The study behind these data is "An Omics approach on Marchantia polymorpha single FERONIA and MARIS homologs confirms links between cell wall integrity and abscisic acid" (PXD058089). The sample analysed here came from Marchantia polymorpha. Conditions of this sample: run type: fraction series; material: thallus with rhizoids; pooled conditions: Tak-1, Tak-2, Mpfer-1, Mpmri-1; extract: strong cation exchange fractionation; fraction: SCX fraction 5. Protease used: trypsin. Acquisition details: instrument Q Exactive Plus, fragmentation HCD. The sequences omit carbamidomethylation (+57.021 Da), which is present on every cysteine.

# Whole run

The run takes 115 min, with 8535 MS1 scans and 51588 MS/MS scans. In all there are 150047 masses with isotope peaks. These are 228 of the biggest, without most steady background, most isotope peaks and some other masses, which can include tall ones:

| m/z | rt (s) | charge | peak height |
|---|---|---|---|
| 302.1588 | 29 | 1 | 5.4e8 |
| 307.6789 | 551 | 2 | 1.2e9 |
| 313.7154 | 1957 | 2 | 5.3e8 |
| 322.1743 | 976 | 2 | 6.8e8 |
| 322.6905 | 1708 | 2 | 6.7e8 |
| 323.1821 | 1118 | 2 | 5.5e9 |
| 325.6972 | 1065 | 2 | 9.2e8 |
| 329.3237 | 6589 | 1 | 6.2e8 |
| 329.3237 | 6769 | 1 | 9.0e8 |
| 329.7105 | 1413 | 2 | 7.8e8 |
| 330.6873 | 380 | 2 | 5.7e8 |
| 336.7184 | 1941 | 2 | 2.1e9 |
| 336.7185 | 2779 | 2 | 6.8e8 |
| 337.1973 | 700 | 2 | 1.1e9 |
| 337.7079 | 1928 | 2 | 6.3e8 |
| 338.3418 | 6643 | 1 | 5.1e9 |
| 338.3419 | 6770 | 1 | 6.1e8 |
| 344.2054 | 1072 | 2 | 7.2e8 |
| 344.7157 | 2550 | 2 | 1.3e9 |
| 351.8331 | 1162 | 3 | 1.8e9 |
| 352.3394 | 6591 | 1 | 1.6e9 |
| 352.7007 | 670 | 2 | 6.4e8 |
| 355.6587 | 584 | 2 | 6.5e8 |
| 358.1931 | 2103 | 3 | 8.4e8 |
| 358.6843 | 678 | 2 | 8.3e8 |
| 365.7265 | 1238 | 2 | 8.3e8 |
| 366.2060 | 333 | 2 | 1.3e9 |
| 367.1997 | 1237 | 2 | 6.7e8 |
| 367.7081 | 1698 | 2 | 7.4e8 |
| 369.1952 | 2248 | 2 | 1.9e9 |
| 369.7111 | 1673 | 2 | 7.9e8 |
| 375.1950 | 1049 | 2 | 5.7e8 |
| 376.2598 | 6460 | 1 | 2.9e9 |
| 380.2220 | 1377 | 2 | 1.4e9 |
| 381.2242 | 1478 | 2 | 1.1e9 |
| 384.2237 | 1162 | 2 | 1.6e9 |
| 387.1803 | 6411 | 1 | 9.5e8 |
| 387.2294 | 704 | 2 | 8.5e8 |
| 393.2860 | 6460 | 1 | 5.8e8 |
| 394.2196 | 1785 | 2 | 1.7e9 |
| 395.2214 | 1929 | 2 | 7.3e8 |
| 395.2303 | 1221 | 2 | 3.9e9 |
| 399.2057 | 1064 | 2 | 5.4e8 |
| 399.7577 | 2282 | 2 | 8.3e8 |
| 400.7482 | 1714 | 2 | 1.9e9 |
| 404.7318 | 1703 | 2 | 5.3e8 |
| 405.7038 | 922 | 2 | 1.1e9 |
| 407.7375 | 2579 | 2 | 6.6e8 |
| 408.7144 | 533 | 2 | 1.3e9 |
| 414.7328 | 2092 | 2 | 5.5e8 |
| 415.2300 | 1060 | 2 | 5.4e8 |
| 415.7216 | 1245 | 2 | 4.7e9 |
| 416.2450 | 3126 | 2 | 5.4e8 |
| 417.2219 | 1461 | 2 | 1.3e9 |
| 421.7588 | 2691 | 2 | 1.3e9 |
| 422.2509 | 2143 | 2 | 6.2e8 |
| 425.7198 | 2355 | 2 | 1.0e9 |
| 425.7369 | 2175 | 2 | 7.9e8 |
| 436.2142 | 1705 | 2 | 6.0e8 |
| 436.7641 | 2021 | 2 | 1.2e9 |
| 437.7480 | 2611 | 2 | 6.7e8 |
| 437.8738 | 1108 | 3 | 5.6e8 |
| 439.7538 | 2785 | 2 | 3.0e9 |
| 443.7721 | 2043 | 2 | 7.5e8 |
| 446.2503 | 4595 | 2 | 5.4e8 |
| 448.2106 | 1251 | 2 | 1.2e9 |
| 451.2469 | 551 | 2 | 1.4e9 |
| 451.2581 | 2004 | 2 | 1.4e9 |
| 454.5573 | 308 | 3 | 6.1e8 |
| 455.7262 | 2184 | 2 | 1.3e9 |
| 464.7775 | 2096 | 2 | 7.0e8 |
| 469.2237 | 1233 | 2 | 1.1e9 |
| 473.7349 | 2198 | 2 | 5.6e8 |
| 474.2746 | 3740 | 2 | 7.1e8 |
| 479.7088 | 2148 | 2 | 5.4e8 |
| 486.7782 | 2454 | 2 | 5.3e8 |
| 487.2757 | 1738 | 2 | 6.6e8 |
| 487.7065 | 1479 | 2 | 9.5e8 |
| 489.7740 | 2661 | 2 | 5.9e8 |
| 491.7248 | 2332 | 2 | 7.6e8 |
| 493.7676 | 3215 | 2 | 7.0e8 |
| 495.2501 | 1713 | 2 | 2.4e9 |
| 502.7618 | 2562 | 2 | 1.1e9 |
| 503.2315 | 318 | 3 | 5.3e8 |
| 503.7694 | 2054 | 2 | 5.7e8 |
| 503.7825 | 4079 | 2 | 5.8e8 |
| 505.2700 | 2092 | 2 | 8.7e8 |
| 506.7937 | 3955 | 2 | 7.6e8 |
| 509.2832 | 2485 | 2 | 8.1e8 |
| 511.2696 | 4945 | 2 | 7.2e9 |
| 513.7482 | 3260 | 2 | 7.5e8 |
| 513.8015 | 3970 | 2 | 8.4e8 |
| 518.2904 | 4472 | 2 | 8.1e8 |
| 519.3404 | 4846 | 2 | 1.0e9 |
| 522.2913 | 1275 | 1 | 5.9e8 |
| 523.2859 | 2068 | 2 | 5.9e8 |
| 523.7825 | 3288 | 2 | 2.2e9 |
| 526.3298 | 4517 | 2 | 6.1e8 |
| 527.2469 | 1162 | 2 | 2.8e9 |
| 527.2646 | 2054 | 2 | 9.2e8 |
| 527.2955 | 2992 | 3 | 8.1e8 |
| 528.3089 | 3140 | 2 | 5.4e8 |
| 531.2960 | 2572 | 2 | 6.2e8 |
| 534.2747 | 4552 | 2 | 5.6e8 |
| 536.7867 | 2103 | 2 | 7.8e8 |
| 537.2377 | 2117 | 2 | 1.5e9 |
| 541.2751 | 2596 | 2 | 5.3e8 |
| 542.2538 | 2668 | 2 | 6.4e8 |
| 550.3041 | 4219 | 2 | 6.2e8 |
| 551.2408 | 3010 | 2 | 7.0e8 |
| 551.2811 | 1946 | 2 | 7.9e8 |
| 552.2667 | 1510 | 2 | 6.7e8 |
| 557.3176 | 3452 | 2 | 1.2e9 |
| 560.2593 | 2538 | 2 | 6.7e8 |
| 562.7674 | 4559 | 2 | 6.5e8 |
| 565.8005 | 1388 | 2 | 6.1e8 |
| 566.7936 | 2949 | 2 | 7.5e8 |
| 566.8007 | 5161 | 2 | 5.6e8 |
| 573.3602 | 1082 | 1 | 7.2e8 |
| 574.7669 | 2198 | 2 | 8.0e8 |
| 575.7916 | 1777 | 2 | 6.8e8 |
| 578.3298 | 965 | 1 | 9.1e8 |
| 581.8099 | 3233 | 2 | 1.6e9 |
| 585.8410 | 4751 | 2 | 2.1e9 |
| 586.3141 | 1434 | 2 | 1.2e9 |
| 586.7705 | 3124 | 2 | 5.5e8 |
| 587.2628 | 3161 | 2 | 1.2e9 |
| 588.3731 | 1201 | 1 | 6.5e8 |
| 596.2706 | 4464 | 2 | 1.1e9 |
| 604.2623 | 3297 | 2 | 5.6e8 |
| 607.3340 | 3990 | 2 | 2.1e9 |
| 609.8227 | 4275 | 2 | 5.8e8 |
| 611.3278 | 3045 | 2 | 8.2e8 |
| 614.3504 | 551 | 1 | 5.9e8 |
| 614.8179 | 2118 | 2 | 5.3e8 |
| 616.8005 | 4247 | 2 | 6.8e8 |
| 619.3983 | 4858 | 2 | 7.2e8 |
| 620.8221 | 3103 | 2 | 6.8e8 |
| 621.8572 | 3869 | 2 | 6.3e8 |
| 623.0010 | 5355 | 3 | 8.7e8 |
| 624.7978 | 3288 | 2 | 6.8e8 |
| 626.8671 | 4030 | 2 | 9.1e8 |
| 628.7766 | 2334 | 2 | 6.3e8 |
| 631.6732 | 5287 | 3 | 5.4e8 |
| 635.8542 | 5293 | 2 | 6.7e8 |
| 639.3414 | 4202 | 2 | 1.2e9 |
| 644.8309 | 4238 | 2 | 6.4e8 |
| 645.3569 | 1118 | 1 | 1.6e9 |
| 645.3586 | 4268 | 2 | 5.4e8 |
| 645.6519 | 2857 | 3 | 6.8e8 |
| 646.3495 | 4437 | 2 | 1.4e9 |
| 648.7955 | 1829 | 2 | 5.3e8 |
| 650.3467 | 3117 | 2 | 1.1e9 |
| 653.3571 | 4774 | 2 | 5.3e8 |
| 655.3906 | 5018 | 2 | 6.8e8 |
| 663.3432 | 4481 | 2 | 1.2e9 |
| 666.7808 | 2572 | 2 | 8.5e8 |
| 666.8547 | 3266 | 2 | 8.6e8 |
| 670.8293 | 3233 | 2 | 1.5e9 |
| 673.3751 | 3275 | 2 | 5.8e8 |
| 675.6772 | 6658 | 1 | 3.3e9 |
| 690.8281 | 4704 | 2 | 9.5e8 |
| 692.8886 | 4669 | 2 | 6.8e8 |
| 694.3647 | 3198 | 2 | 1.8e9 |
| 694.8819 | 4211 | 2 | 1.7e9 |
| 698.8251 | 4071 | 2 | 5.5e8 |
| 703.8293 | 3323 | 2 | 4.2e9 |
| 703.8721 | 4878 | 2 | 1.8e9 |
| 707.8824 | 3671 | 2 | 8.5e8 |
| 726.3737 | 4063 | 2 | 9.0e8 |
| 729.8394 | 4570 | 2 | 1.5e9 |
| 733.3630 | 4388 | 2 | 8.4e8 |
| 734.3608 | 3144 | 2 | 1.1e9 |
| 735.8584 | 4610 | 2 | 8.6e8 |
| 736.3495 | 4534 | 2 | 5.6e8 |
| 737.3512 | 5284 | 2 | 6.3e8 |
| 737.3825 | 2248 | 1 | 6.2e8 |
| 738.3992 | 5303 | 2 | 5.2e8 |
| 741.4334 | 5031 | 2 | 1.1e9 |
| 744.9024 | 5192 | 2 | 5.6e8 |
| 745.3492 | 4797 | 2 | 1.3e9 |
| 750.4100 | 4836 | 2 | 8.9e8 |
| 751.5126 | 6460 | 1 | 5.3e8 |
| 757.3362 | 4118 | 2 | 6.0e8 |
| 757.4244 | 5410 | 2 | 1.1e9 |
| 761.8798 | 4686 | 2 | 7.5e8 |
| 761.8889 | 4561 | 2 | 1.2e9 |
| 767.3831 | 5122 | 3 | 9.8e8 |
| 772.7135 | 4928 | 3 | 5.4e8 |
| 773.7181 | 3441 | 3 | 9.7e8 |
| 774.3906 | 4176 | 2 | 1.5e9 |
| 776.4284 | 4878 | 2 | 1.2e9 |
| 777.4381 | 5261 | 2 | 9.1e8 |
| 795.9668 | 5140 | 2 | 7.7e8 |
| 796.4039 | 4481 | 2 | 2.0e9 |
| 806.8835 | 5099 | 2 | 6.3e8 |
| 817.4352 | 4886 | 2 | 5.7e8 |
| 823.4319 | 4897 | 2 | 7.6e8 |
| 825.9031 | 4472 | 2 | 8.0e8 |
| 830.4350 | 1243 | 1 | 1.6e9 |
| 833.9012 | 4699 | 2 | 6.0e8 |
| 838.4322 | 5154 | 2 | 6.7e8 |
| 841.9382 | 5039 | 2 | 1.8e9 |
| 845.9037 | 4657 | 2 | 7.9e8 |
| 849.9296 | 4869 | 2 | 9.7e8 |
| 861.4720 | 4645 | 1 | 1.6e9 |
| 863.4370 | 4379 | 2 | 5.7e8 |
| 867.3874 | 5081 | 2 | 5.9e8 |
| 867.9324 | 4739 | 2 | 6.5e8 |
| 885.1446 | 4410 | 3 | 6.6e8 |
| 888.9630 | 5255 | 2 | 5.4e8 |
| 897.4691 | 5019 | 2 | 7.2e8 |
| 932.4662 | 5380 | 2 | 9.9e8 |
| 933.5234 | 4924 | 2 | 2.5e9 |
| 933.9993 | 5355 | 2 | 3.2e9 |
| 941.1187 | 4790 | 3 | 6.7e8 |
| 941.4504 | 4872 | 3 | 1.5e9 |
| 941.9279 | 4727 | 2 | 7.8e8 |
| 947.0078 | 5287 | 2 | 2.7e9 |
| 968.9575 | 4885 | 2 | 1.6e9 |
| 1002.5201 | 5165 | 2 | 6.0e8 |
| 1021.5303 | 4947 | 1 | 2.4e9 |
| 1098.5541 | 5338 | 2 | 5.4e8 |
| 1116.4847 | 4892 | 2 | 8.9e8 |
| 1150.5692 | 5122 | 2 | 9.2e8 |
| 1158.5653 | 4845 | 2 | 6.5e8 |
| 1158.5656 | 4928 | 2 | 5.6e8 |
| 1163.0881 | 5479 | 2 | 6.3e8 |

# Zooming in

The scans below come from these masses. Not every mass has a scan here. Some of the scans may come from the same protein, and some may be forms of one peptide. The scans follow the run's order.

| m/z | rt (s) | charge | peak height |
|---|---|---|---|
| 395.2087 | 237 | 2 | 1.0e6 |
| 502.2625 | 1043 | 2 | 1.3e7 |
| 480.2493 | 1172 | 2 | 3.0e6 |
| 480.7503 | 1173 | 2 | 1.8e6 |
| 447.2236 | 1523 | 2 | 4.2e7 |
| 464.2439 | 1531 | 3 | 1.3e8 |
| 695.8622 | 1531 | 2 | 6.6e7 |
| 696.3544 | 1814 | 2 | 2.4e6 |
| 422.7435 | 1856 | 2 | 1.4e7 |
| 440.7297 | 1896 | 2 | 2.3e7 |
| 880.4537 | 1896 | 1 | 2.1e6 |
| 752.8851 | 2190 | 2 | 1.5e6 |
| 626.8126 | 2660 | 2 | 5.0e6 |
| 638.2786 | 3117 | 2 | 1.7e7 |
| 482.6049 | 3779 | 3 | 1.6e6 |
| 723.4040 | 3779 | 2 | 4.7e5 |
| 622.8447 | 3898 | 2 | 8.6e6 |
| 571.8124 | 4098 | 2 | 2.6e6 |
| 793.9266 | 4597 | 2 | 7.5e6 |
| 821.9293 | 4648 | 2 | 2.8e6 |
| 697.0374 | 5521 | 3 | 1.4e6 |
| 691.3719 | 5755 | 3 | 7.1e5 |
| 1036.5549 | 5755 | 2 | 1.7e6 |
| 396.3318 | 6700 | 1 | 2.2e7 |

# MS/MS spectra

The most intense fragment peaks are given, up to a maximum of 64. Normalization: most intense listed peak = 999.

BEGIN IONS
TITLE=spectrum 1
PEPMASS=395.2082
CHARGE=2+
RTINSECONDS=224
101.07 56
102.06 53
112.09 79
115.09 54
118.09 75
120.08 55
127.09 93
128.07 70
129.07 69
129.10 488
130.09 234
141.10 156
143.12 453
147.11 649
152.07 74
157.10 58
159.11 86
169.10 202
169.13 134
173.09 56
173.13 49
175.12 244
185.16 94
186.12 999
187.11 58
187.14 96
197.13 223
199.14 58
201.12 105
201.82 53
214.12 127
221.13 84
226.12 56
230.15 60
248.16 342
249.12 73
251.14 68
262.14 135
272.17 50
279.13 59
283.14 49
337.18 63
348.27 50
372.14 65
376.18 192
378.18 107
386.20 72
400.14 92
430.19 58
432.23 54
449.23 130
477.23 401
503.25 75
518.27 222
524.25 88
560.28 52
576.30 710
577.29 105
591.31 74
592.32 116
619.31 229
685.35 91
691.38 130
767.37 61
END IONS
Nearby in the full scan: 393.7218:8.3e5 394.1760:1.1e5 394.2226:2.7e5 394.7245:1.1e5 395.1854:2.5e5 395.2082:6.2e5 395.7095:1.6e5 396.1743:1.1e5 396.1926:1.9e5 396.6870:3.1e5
Proposed sequence: NVVTNDK
Confidence: high, 90%
Protein: 60S ribosomal protein L27 (AXG93_2278s1100, A0A176WHH2)
Labelled peaks: y1-18 = 129.10; y1-17 = 130.09; y1 = 147.11; a2 = 186.12; b2 = 214.12; y2 = 262.14; y3 = 376.18; precursor-18^2 = 386.20; int(VTND) = 430.19; y4 = 477.23; y5 = 576.30

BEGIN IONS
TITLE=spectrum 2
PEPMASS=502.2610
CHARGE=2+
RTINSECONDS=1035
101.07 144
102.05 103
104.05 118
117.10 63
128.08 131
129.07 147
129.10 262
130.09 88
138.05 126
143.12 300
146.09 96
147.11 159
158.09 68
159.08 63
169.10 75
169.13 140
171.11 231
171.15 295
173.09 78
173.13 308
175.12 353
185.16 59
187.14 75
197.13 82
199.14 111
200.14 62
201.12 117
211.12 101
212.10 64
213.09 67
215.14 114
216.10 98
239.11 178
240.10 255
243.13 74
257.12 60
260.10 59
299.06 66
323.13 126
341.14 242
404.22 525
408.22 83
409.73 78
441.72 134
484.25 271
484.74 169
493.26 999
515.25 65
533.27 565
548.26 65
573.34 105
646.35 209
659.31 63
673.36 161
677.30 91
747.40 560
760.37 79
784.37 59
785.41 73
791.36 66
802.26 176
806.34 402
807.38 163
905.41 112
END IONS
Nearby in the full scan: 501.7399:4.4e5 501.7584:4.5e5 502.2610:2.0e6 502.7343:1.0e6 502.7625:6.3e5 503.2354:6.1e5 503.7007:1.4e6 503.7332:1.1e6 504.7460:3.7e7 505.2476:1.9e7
Proposed sequence: QQTLEGATR
Confidence: very high, 99%
Protein: DNA 5'-3' helicase (AXG93_1617s1280, A0A176W7P2)
Labelled peaks: a1 = 101.07; immonium E = 102.05; y1-17 = 158.09; y1 = 175.12; b2-18 = 239.11; b2-17 = 240.10; b2 = 257.12; b3-17 = 341.14; y4 = 404.22; precursor-18^2 = 493.26; y5-18 = 515.25; y5 = 533.27; y6 = 646.35; y7 = 747.40

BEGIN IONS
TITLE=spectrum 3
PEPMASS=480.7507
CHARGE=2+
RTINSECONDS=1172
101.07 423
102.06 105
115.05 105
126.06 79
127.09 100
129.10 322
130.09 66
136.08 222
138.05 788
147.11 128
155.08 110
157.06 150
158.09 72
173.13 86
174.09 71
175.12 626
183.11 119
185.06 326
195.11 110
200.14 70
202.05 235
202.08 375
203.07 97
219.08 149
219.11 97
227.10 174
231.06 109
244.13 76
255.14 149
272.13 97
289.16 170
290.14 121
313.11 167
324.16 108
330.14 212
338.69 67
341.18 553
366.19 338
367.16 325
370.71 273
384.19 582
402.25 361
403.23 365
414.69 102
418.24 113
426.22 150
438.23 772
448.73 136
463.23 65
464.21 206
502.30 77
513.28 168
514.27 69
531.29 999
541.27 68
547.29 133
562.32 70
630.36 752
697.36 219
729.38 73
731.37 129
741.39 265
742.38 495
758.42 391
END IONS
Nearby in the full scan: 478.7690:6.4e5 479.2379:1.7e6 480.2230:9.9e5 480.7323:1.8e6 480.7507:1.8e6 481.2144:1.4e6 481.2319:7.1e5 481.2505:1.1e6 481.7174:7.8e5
Proposed sequence: SNQVELNR picked at isotope +1
Confidence: very high, 99%
Protein: Anaphase-promoting complex subunit 7 (Mp_5g18630, A0AAF6BJT1)
Labelled peaks: immonium Q = 101.07; immonium E = 102.06; y1-17 = 158.09; a2 = 174.09; y1 = 175.12; b2-17 = 185.06; b2 = 202.08; y2-17 = 272.13; y2 = 289.16; b3-17 = 313.11; b3 = 330.14; y6-18^2 = 370.71; y3 = 402.25; y4-18 = 513.28; y4 = 531.29; y5 = 630.36; y6-17 = 741.39; y6-17+i = 742.38; y6 = 758.42

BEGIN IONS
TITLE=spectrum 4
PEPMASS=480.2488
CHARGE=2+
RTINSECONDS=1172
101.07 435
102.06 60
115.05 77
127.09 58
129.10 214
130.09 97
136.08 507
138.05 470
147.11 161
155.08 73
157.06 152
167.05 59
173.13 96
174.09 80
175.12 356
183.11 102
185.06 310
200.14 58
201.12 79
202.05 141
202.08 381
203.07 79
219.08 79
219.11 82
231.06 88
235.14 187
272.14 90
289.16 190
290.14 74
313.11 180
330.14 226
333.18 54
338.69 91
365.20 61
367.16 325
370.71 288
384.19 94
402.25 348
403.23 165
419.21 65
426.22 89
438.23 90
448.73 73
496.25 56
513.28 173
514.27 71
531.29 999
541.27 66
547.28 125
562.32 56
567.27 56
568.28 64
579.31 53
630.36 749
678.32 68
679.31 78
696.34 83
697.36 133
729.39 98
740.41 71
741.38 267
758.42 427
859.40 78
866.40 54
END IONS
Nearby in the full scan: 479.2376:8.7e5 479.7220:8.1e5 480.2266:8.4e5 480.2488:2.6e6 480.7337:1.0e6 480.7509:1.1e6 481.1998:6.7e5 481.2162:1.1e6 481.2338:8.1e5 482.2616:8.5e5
Proposed sequence: SNQVELNR
Confidence: very high, 99%
Protein: Anaphase-promoting complex subunit 7 (Mp_5g18630, A0AAF6BJT1)
Labelled peaks: immonium Q = 101.07; immonium E = 102.06; a2 = 174.09; y1 = 175.12; b2-17 = 185.06; b2 = 202.08; y2-17 = 272.14; y2 = 289.16; b3-17 = 313.11; b3 = 330.14; y6-18^2 = 370.71; y3 = 402.25; y4-18 = 513.28; y4 = 531.29; y5 = 630.36; y6-18 = 740.41; y6-17 = 741.38; y6 = 758.42

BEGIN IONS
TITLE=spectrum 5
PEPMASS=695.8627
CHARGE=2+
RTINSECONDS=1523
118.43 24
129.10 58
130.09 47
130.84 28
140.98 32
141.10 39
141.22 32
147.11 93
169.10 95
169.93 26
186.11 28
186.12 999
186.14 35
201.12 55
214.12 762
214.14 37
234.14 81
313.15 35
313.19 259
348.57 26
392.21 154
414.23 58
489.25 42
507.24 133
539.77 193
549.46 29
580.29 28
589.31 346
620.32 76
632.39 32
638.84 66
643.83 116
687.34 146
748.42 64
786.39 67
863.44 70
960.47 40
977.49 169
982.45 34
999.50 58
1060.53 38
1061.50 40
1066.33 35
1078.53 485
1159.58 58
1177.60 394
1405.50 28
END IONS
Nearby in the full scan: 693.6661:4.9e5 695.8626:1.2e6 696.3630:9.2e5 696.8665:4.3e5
Relative to scan 1, this peptide measures about 601.31 Da heavier. Shared peaks include that scan's b2 and y1. Shifted by that mass: that scan's y2 to 863.44 (y8 here), y3 to 977.49 (y9 here), y4 to 1078.53 (y10 here), y5 to 1177.60 (y11 here).
Proposed sequence: NVVTNDKLDGTSK
Confidence: very high, 99%
Protein: 60S ribosomal protein L27 (AXG93_2278s1100, A0A176WHH2)
Labelled peaks: y1-18 = 129.10; y1-17 = 130.09; y1 = 147.11; a2 = 186.12; int(VT) = 201.12; b2 = 214.12; y2 = 234.14; b3 = 313.19; y4 = 392.21; b4 = 414.23; y9^2 = 489.25; y5 = 507.24; y10^2 = 539.77; y11^2 = 589.31; y6 = 620.32; y12^2 = 638.84; precursor-17^2 = 687.34; y7 = 748.42; y8 = 863.44; y9-17 = 960.47; y9 = 977.49; y10-18 = 1060.53; y10-17 = 1061.50; y10 = 1078.53; y11-18 = 1159.58; y11 = 1177.60

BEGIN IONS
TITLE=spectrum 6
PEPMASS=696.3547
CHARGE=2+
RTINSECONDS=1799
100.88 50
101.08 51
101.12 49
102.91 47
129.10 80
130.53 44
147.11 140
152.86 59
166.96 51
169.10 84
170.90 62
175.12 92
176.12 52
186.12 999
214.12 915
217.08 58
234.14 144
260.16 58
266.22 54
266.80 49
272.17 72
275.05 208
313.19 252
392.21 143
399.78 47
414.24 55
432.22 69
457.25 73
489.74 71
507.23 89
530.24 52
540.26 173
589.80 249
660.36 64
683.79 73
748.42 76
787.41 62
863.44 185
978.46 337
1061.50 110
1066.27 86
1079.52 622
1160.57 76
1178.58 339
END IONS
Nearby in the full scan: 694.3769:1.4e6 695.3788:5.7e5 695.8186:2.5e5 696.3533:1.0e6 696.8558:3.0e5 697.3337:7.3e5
Compared with scan 5, the neutral mass is about 0.98 Da heavier. The peaks in common include that scan's b3, b4, y1, y2, y4, y5, y7 and y8. Moved by the same mass, divided by the ion's charge: that scan's y9 to 978.46, y9^2 to 489.74, y10 to 1079.52, y10^2 to 540.26, y11 to 1178.58.
Proposed sequence: NVVTN[+0.9840]DKLDGTSK
Confidence: very high, 99%
Protein: 60S ribosomal protein L27 (AXG93_2278s1100, A0A176WHH2)
Labelled peaks: y1-18 = 129.10; y1 = 147.11; a2 = 186.12; b2 = 214.12; int(TN[+0.9840]) = 217.08; y2 = 234.14; b3 = 313.19; y4 = 392.21; b4 = 414.24; y8^2 = 432.22; y9^2 = 489.74; y5 = 507.23; y10^2 = 540.26; y11^2 = 589.80; y7 = 748.42; y8 = 863.44; y9 = 978.46; y10-18 = 1061.50; y10 = 1079.52; y11-18 = 1160.57; y11 = 1178.58

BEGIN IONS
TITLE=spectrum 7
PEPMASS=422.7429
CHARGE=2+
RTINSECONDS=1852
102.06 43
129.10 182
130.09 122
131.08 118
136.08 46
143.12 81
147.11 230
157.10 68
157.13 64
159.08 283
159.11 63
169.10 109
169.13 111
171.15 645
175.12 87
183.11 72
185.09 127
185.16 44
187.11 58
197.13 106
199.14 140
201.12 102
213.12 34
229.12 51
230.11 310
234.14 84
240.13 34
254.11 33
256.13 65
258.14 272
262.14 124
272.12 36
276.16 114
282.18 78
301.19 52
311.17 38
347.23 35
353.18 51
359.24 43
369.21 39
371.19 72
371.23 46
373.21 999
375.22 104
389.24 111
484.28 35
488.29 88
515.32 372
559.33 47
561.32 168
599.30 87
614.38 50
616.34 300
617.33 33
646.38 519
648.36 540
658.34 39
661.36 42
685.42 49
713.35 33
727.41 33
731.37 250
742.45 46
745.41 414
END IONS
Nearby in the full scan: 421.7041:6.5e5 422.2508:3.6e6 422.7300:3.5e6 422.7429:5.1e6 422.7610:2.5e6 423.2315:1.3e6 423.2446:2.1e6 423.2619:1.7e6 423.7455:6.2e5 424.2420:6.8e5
Proposed sequence: VPSSVLDK
Confidence: very high, 99%
Protein: Uncharacterized protein (AXG93_593s1300, A0A176WRR7)
Labelled peaks: y1-18 = 129.10; y1-17 = 130.09; y1 = 147.11; a2 = 169.13; b2 = 197.13; int(PSS-18) = 254.11; y2 = 262.14; int(PSS) = 272.12; b4-18 = 353.18; b4 = 371.19; y7^2 = 373.21; y3 = 375.22; int(PSSVL) = 484.28; y5 = 561.32; int(PSSVLD) = 599.30; y6 = 648.36; y7 = 745.41

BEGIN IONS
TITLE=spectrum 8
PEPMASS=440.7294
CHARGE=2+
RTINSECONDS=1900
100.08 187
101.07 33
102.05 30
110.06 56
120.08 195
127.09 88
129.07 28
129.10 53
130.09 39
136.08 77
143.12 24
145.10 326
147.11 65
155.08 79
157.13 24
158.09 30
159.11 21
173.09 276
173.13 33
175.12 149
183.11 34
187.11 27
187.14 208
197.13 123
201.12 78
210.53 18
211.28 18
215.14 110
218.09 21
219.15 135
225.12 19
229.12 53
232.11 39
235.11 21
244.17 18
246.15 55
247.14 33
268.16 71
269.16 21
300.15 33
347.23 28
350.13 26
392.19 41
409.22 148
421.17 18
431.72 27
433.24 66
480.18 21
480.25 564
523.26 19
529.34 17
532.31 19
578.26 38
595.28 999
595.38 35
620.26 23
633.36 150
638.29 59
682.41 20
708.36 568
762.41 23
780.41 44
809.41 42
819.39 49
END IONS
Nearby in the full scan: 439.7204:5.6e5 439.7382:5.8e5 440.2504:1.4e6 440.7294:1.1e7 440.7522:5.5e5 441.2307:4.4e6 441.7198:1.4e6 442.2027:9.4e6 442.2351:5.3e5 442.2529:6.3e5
Proposed sequence: ATIDAYAR
Confidence: very high, 99%
Protein: Uncharacterized protein (AXG93_593s1300, A0A176WRR7)
Labelled peaks: immonium Y = 136.08; a2 = 145.10; b2-18 = 155.08; y1-17 = 158.09; b2 = 173.09; y1 = 175.12; int(TI-28) = 187.14; int(TI-18) = 197.13; int(ID-28) = 201.12; int(TI) = 215.14; int(ID) = 229.12; int(AY) = 235.11; y2 = 246.15; b3-18 = 268.16; int(IDA) = 300.15; int(DAY) = 350.13; y3-17 = 392.19; y3 = 409.22; int(DAYA) = 421.17; precursor-18^2 = 431.72; y4 = 480.25; y5-17 = 578.26; y5 = 595.28; y6 = 708.36; y7 = 809.41

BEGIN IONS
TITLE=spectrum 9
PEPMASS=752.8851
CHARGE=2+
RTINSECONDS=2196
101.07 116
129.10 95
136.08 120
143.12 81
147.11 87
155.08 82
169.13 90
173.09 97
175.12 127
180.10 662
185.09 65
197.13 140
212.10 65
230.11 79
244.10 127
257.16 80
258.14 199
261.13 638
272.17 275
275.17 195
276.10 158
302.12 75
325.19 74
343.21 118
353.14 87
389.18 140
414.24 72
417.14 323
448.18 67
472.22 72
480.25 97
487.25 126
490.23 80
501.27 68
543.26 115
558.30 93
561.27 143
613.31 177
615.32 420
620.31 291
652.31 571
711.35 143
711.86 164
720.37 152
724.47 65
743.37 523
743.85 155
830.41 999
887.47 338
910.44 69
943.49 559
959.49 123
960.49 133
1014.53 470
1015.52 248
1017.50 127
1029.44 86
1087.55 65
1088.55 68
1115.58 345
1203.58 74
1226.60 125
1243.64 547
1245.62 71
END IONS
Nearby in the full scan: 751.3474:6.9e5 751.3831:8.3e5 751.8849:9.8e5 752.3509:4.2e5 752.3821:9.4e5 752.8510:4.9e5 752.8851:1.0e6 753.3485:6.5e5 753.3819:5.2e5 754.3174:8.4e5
Proposed sequence: unidentified

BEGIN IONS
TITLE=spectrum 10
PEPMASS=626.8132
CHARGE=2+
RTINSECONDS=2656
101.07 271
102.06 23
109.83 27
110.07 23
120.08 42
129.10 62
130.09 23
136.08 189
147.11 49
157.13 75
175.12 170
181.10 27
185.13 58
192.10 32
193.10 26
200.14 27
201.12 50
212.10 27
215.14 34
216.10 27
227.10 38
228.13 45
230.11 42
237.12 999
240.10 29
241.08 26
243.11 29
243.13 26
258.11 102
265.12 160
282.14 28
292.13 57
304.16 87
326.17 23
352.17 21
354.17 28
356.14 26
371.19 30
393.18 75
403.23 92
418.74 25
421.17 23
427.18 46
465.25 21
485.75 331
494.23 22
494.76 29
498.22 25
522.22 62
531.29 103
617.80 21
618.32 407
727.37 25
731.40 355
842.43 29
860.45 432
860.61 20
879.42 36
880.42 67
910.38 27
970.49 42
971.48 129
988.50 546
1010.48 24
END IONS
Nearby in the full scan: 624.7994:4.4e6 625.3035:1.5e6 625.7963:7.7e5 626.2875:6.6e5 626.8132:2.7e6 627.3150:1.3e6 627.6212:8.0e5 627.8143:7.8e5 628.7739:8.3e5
Proposed sequence: TYQELSQVER
Confidence: very high, 99%
Protein: AP2/ERF domain-containing protein (Mp_5g10280, A0AAF6BGW2)
Labelled peaks: immonium Q = 101.07; immonium E = 102.06; immonium Y = 136.08; y1 = 175.12; int(QV-28) = 200.14; int(LS) = 201.12; int(EL-28) = 215.14; int(SQ) = 216.10; int(QV) = 228.13; int(QE-28) = 230.11; a2 = 237.12; int(QE-18) = 240.10; int(EL) = 243.13; int(QE) = 258.11; b2 = 265.12; int(YQ) = 292.13; y2 = 304.16; int(QEL) = 371.19; b3 = 393.18; y3 = 403.23; int(YQE) = 421.17; y8-18^2 = 485.75; a4 = 494.23; y8^2 = 494.76; b4 = 522.22; y4 = 531.29; precursor-18^2 = 617.80; y5 = 618.32; y6 = 731.40; y7-18 = 842.43; y7 = 860.45; y8-18 = 970.49; y8-17 = 971.48; y8 = 988.50

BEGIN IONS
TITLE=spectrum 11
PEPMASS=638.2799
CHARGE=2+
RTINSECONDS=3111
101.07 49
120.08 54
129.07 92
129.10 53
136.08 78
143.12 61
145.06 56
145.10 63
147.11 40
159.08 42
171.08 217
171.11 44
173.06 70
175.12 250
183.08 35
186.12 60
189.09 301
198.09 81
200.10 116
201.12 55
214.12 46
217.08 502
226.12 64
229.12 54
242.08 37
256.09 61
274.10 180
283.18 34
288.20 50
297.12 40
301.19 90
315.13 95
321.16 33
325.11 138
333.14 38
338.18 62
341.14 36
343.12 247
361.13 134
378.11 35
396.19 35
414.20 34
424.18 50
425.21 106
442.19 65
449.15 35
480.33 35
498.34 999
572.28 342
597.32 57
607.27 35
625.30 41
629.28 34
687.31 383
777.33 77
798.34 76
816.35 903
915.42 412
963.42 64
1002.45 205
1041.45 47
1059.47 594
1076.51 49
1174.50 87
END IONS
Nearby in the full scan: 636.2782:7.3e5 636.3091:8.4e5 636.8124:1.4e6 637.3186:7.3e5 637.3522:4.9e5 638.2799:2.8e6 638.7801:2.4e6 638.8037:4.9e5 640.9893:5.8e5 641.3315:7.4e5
Proposed sequence: TDGSVEDFSYR
Confidence: very high, 99%
Protein: Uncharacterized protein (AXG93_339s1010, A0A176WAW9)
Labelled peaks: immonium F = 120.08; immonium Y = 136.08; int(GS) = 145.06; int(DG) = 173.06; y1 = 175.12; a2 = 189.09; int(VE-28) = 201.12; b2 = 217.08; int(VE) = 229.12; b3-18 = 256.09; b3 = 274.10; y2-17 = 321.16; a4 = 333.14; y2 = 338.18; b4-18 = 343.12; b4 = 361.13; y3 = 425.21; b5-18 = 442.19; y4 = 572.28; y5 = 687.31; y6-18 = 798.34; y6 = 816.35; y7 = 915.42; y8 = 1002.45; y9-18 = 1041.45; y9 = 1059.47; y10 = 1174.50

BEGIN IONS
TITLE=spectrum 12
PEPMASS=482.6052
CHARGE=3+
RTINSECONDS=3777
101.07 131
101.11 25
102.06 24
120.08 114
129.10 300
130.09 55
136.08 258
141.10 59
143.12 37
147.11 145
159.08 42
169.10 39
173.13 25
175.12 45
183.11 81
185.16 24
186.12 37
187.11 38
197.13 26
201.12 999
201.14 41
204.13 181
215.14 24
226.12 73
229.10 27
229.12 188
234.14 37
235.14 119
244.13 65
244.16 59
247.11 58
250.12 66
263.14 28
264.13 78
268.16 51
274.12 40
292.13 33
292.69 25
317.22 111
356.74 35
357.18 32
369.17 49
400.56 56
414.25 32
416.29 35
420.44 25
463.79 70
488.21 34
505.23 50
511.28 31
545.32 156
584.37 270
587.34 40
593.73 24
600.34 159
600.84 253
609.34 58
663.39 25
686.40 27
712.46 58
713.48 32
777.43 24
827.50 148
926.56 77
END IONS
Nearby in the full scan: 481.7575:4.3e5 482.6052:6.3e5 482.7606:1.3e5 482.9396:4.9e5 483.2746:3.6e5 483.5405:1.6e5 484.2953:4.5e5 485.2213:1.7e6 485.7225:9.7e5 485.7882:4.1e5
Proposed sequence: DLQYVDKPAVLGK
Confidence: very high, 99%
Protein: AAA+ ATPase domain-containing protein (Mp_6g08350, A0AAF6BPV1)
Labelled peaks: immonium Q = 101.07; immonium K = 101.11; y1-18 = 129.10; y1-17 = 130.09; immonium Y = 136.08; int(PA-28) = 141.10; y1 = 147.11; int(PA) = 169.10; y2-18 = 186.12; y2-17 = 187.11; a2 = 201.12; y2 = 204.13; b2 = 229.12; int(YV-28) = 235.14; int(DK) = 244.13; y5^2 = 244.16; int(YV) = 263.14; int(QY-28) = 264.13; int(PAV) = 268.16; int(QY) = 292.13; y6^2 = 292.69; y3 = 317.22; y7^2 = 356.74; b3 = 357.18; y8^2 = 414.25; y4 = 416.29; y9^2 = 463.79; y10^2 = 545.32; y6 = 584.37; y11-18^2 = 600.34; y11-17^2 = 600.84; y11^2 = 609.34; y7 = 712.46; y8 = 827.50; y9 = 926.56

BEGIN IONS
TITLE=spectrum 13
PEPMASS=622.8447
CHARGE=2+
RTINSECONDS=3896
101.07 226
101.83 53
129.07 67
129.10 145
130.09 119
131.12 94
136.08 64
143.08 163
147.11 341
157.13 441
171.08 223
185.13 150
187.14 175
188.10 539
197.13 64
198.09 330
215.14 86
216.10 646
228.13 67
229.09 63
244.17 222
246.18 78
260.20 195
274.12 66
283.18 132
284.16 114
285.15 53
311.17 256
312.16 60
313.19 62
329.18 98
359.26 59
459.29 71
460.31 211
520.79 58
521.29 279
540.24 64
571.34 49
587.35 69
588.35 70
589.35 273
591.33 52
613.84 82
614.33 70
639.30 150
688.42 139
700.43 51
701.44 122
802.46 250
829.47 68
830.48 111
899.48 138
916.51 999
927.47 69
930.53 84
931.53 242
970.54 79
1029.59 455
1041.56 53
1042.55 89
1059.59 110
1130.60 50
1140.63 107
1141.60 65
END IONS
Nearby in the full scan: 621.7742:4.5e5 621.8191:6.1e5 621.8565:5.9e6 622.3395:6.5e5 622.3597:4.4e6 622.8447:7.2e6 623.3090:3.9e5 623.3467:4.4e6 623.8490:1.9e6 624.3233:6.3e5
Proposed sequence: NTINNVETVLK
Confidence: very high, 99%
Protein: Uncharacterized protein (AXG93_593s1300, A0A176WRR7)
Labelled peaks: y1-18 = 129.10; y1-17 = 130.09; y1 = 147.11; int(TI-28) = 187.14; a2 = 188.10; int(TI-18) = 197.13; b2-18 = 198.09; int(TI) = 215.14; b2 = 216.10; int(IN) = 228.13; int(NN) = 229.09; y2 = 260.20; b3-18 = 311.17; b3-17 = 312.16; b3 = 329.18; y3 = 359.26; y4 = 460.31; b5-17 = 540.24; y5-18 = 571.34; y5 = 589.35; precursor-18^2 = 613.84; precursor-17^2 = 614.33; b6-17 = 639.30; y6 = 688.42; y7 = 802.46; y8-17 = 899.48; y8 = 916.51; y9 = 1029.59
Looks chimeric with: AIQTEIQNVVK (2+), giving b2 = 185.13; y2 = 246.18; b3 = 313.19; y4 = 459.29; y5 = 587.35; y7 = 829.47; y8 = 930.53

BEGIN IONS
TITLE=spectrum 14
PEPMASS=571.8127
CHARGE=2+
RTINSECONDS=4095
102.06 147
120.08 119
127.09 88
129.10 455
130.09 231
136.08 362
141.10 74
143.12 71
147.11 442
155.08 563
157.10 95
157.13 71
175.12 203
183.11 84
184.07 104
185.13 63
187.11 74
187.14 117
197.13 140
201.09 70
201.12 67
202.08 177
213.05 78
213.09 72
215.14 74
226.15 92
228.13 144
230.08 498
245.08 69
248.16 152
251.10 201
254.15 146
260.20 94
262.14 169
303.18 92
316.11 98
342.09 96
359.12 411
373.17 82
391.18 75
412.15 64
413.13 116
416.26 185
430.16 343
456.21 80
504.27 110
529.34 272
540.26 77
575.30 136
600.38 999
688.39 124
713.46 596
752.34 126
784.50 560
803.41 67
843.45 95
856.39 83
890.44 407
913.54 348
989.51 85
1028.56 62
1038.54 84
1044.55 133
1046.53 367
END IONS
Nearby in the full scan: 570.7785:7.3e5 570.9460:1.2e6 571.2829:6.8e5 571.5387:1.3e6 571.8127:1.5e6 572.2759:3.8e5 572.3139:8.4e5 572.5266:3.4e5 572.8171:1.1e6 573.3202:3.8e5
Proposed sequence: NDEAIALLQR
Confidence: very high, 99%
Protein: Anaphase-promoting complex subunit 7 (Mp_5g18630, A0AAF6BJT1)
Labelled peaks: immonium E = 102.06; int(AI-28) = 157.13; y1 = 175.12; int(AI) = 185.13; int(EA) = 201.09; a2 = 202.08; b2-17 = 213.05; b2 = 230.08; int(DE) = 245.08; y2 = 303.18; int(DEA) = 316.11; b3-17 = 342.09; b3 = 359.12; b4-18 = 412.15; b4-17 = 413.13; y3 = 416.26; b4 = 430.16; y4 = 529.34; y5 = 600.38; y6 = 713.46; y7 = 784.50; y8 = 913.54; y9 = 1028.56

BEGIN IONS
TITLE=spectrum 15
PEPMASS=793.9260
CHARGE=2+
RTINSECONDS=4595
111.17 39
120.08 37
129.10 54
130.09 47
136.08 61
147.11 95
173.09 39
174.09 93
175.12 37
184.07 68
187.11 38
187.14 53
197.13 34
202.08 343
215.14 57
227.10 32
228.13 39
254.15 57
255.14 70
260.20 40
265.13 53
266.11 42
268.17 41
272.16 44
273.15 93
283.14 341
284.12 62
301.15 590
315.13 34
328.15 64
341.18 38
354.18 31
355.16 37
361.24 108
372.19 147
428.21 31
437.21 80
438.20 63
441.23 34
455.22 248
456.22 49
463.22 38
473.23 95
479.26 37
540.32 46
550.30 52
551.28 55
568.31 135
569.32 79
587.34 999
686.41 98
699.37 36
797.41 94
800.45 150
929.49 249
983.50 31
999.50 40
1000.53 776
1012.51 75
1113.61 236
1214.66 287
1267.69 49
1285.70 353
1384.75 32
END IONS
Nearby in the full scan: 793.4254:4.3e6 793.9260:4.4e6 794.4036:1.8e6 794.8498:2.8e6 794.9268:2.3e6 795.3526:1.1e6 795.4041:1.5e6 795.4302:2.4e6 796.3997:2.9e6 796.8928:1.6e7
Proposed sequence: NSVATIAENVPETLK picked at isotope +1
Confidence: very high, 99%
Protein: Uncharacterized protein (AXG93_593s1300, A0A176WRR7)
Labelled peaks: y1-18 = 129.10; y1-17 = 130.09; y1 = 147.11; int(AT) = 173.09; a2 = 174.09; b2-18 = 184.07; int(SV) = 187.11; int(TI-28) = 187.14; int(VP) = 197.13; b2 = 202.08; int(TI) = 215.14; int(PE) = 227.10; int(VAT-18) = 254.15; y2 = 260.20; int(VAT) = 272.16; a3 = 273.15; b3-18 = 283.14; b3 = 301.15; int(AEN) = 315.13; int(PET) = 328.15; b4-18 = 354.18; b4-17 = 355.16; y3 = 361.24; b4 = 372.19; int(IAEN) = 428.21; int(PETL) = 441.23; b5-18 = 455.22; b5 = 473.23; b6-18 = 568.31; y5-18 = 569.32; y5 = 587.34; y6 = 686.41; y7 = 800.45; y8 = 929.49; y9-17 = 983.50; b10 = 999.50; y9 = 1000.53; y10 = 1113.61; y11 = 1214.66; y12-18 = 1267.69; y12 = 1285.70

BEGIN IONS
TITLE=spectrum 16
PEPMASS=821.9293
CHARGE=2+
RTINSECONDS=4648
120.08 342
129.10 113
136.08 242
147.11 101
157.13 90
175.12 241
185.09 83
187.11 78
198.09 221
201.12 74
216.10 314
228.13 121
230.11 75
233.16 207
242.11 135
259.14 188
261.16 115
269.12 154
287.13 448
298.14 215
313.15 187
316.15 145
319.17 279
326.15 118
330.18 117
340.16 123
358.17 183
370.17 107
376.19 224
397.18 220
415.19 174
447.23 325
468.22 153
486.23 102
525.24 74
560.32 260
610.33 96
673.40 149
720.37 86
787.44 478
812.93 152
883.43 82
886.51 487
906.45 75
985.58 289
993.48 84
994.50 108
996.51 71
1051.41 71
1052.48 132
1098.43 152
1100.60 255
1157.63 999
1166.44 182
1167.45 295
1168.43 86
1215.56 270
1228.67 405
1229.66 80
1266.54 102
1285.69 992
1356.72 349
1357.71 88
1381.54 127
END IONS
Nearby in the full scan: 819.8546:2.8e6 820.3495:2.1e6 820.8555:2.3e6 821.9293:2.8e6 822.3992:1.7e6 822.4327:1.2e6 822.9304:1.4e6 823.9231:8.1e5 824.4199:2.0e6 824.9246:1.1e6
Proposed sequence: ASGAAGAGDVVNLIQGSR
Confidence: very high, 99%
Protein: AAA+ ATPase domain-containing protein (Mp_6g08350, A0AAF6BPV1)
Labelled peaks: y1 = 175.12; b3-18 = 198.09; b3 = 216.10; int(NL) = 228.13; a4 = 259.14; b4-18 = 269.12; b4 = 287.13; y3 = 319.17; a5 = 330.18; b5-18 = 340.16; b5 = 358.17; b6-18 = 397.18; b6 = 415.19; y4 = 447.23; b7-18 = 468.22; b7 = 486.23; b8-18 = 525.24; y5 = 560.32; y6 = 673.40; y7 = 787.44; precursor-18^2 = 812.93; y8 = 886.51; y9 = 985.58; y10 = 1100.60; y11 = 1157.63; y12 = 1228.67; y13 = 1285.69; y14 = 1356.72

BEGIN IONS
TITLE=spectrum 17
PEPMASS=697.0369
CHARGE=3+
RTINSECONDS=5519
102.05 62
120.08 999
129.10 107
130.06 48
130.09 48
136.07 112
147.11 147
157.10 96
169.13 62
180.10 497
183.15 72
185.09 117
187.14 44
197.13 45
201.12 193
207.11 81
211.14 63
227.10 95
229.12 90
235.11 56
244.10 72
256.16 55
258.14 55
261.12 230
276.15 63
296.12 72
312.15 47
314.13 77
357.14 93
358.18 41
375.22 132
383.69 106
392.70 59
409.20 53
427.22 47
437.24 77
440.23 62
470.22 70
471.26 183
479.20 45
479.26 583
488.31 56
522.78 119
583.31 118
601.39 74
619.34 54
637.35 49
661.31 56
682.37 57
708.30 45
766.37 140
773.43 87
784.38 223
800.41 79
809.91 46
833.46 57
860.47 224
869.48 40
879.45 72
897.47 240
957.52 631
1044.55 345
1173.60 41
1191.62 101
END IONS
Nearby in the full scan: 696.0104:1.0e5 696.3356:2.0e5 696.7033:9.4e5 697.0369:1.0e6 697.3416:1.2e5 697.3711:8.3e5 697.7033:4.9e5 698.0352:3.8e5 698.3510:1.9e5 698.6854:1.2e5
Proposed sequence: LM[+15.9949]PLPESLFSPSGDLIVEK picked at isotope +1
Confidence: very high, 99%
Protein: Uncharacterized protein (AXG93_339s1010, A0A176WAW9)
Labelled peaks: immonium E = 102.05; immonium F = 120.08; y1-18 = 129.10; y1-17 = 130.09; y1 = 147.11; int(SP-28) = 157.10; int(PL-28) = 183.15; int(SP) = 185.09; b2-64 = 197.13; int(SL) = 201.12; int(FS-28) = 207.11; int(PL) = 211.14; int(PE) = 227.10; int(DL) = 229.12; int(FS) = 235.11; y2-18 = 258.14; b2 = 261.12; y2 = 276.15; int(PES-18) = 296.12; int(PES) = 314.13; int(PSGD) = 357.14; b3 = 358.18; y3 = 375.22; int(LPES) = 427.22; int(PLPE) = 437.24; int(PSGDL) = 470.22; b4 = 471.26; y9^2 = 479.26; y4 = 488.31; y10^2 = 522.78; int(PSGDLI) = 583.31; y5 = 601.39; b7-18 = 766.37; b7 = 784.38; y15-18^2 = 800.41; y8 = 860.47; a8 = 869.48; b8-18 = 879.45; b8 = 897.47; y9 = 957.52; precursor^2 = 1044.55; y11 = 1191.62

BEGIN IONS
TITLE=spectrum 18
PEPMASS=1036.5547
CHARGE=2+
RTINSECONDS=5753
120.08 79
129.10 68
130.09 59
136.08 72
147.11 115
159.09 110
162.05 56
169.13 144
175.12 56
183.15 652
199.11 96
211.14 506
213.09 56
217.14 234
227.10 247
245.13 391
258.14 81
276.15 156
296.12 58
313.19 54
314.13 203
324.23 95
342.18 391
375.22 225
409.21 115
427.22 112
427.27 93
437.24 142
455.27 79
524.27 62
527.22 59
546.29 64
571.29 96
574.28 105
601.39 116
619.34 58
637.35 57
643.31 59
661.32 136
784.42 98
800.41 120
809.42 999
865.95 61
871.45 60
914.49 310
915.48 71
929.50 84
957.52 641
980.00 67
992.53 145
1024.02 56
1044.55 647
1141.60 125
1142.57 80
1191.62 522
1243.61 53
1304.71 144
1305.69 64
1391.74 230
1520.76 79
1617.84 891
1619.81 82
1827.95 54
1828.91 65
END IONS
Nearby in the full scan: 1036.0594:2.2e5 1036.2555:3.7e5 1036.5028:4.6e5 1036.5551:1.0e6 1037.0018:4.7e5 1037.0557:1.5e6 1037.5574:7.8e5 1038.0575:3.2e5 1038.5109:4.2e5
Proposed sequence: LMPLPESLFSPSGDLIVEK
Confidence: very high, 99%
Protein: Uncharacterized protein (AXG93_339s1010, A0A176WAW9)
Labelled peaks: immonium F = 120.08; y1-18 = 129.10; y1-17 = 130.09; y1 = 147.11; int(PL-28) = 183.15; int(PE-28) = 199.11; int(PL) = 211.14; a2 = 217.14; int(PE) = 227.10; b2 = 245.13; y2-18 = 258.14; y2 = 276.15; int(PES-18) = 296.12; int(PES) = 314.13; b3 = 342.18; y3 = 375.22; int(LPES) = 427.22; a4 = 427.27; int(PLPE) = 437.24; b4 = 455.27; int(PLPES) = 524.27; int(PESLF) = 574.28; y5 = 601.39; int(PLPESL) = 637.35; int(PESLFS) = 661.32; y15-18^2 = 800.41; y15^2 = 809.42; y16^2 = 865.95; y17^2 = 914.49; y9 = 957.52; y18^2 = 980.00; y10 = 1044.55; y11 = 1191.62; y12 = 1304.71; y13 = 1391.74; y15 = 1617.84

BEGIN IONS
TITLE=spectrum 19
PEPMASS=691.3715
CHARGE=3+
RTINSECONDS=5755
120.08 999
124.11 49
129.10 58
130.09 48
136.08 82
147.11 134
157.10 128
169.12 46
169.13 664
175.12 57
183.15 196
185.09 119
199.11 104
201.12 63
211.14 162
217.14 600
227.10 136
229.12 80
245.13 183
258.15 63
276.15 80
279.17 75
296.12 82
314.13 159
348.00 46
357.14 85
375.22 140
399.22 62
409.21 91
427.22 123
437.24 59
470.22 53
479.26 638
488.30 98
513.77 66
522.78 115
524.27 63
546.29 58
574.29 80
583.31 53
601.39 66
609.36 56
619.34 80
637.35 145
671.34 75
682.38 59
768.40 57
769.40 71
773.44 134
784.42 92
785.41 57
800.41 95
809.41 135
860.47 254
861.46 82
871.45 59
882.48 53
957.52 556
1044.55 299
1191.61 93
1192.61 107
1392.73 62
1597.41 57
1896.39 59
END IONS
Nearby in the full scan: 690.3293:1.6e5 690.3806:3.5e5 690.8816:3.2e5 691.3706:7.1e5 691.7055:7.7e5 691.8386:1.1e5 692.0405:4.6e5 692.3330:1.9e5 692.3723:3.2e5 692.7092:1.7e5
The same neutral mass as scan 18, at another charge and at about the same time. Recurring here: that scan's y1, y2, y3, y5, y9, y10, y11 and y15^2.
Proposed sequence: LMPLPESLFSPSGDLIVEK
Confidence: very high, 99%
Protein: Uncharacterized protein (AXG93_339s1010, A0A176WAW9)
Labelled peaks: immonium F = 120.08; y1-18 = 129.10; y1-17 = 130.09; y1 = 147.11; int(SP-28) = 157.10; int(PL-28) = 183.15; int(SP) = 185.09; int(PE-28) = 199.11; int(SL) = 201.12; int(PL) = 211.14; a2 = 217.14; int(PE) = 227.10; int(DL) = 229.12; b2 = 245.13; y2-18 = 258.15; y2 = 276.15; int(PES-18) = 296.12; int(PES) = 314.13; int(PSGD) = 357.14; y3 = 375.22; int(LPES) = 427.22; int(PLPE) = 437.24; int(PSGDL) = 470.22; y9^2 = 479.26; y4 = 488.30; y10-18^2 = 513.77; y10^2 = 522.78; int(PLPES) = 524.27; int(PESLF) = 574.29; int(PSGDLI) = 583.31; y5 = 601.39; int(PLPESL) = 637.35; b7 = 768.40; y7 = 773.44; y15-18^2 = 800.41; y15^2 = 809.41; y8 = 860.47; y9 = 957.52; y10 = 1044.55; y11 = 1191.61; y11+i = 1192.61

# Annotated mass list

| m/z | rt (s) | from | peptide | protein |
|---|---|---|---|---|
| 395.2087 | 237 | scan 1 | NVVTNDK | 60S ribosomal protein L27 (A0A176WHH2) |
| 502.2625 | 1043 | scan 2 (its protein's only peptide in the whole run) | QQTLEGATR | DNA 5'-3' helicase (A0A176W7P2) (rests on one peptide) |
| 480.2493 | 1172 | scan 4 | SNQVELNR | Anaphase-promoting complex subunit 7 (A0AAF6BJT1) |
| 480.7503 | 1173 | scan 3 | SNQVELNR picked at isotope +1 | Anaphase-promoting complex subunit 7 (A0AAF6BJT1) |
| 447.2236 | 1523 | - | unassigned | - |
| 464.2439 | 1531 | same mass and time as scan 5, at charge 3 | NVVTNDKLDGTSK | 60S ribosomal protein L27 (A0A176WHH2) |
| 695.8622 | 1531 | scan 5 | NVVTNDKLDGTSK | 60S ribosomal protein L27 (A0A176WHH2) |
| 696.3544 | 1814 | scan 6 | NVVTN[+0.9840]DKLDGTSK | 60S ribosomal protein L27 (A0A176WHH2) |
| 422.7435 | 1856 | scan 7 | VPSSVLDK | Uncharacterized protein (A0A176WRR7) |
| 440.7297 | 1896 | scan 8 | ATIDAYAR | Uncharacterized protein (A0A176WRR7) |
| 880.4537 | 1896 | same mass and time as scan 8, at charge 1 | ATIDAYAR | Uncharacterized protein (A0A176WRR7) |
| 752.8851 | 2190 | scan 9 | unassigned | - |
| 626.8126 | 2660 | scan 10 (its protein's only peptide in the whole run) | TYQELSQVER | AP2/ERF domain-containing protein (A0AAF6BGW2) (rests on one peptide) |
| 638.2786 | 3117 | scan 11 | TDGSVEDFSYR | Uncharacterized protein (A0A176WAW9) |
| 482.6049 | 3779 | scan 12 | DLQYVDKPAVLGK | AAA+ ATPase domain-containing protein (A0AAF6BPV1) |
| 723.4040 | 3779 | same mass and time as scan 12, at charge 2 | DLQYVDKPAVLGK | AAA+ ATPase domain-containing protein (A0AAF6BPV1) |
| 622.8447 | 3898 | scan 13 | NTINNVETVLK | Uncharacterized protein (A0A176WRR7) |
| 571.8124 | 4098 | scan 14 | NDEAIALLQR | Anaphase-promoting complex subunit 7 (A0AAF6BJT1) |
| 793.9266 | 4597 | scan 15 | NSVATIAENVPETLK picked at isotope +1 | Uncharacterized protein (A0A176WRR7) |
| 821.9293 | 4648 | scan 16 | ASGAAGAGDVVNLIQGSR | AAA+ ATPase domain-containing protein (A0AAF6BPV1) |
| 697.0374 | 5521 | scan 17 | LM[+15.9949]PLPESLFSPSGDLIVEK picked at isotope +1 | Uncharacterized protein (A0A176WAW9) |
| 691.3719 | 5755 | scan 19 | LMPLPESLFSPSGDLIVEK | Uncharacterized protein (A0A176WAW9) |
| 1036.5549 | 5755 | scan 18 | LMPLPESLFSPSGDLIVEK | Uncharacterized protein (A0A176WAW9) |
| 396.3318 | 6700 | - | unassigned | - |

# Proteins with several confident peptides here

- Scans 1, 5 and 6: 2 peptides of 60S ribosomal protein L27 (AXG93_2278s1100, A0A176WHH2). These scans cover residues 93-105 of its 135 residues.
- Scans 3, 4 and 14: 2 peptides of Anaphase-promoting complex subunit 7 (Mp_5g18630, A0AAF6BJT1). These scans cover residues 315-322 and 487-496 of its 580 residues.
- Scans 7, 8, 13 and 15: 4 peptides of Uncharacterized protein (AXG93_593s1300, A0A176WRR7). These scans cover residues 109-119, 154-168, 203-210 and 228-235 of its 409 residues.
- Scans 11, 17, 18 and 19: 2 peptides of Uncharacterized protein (AXG93_339s1010, A0A176WAW9). These scans cover residues 253-263 and 269-287 of its 346 residues.
- Scans 12 and 16: 2 peptides of AAA+ ATPase domain-containing protein (Mp_6g08350, A0AAF6BPV1). These scans cover residues 190-207 and 579-591 of its 1143 residues.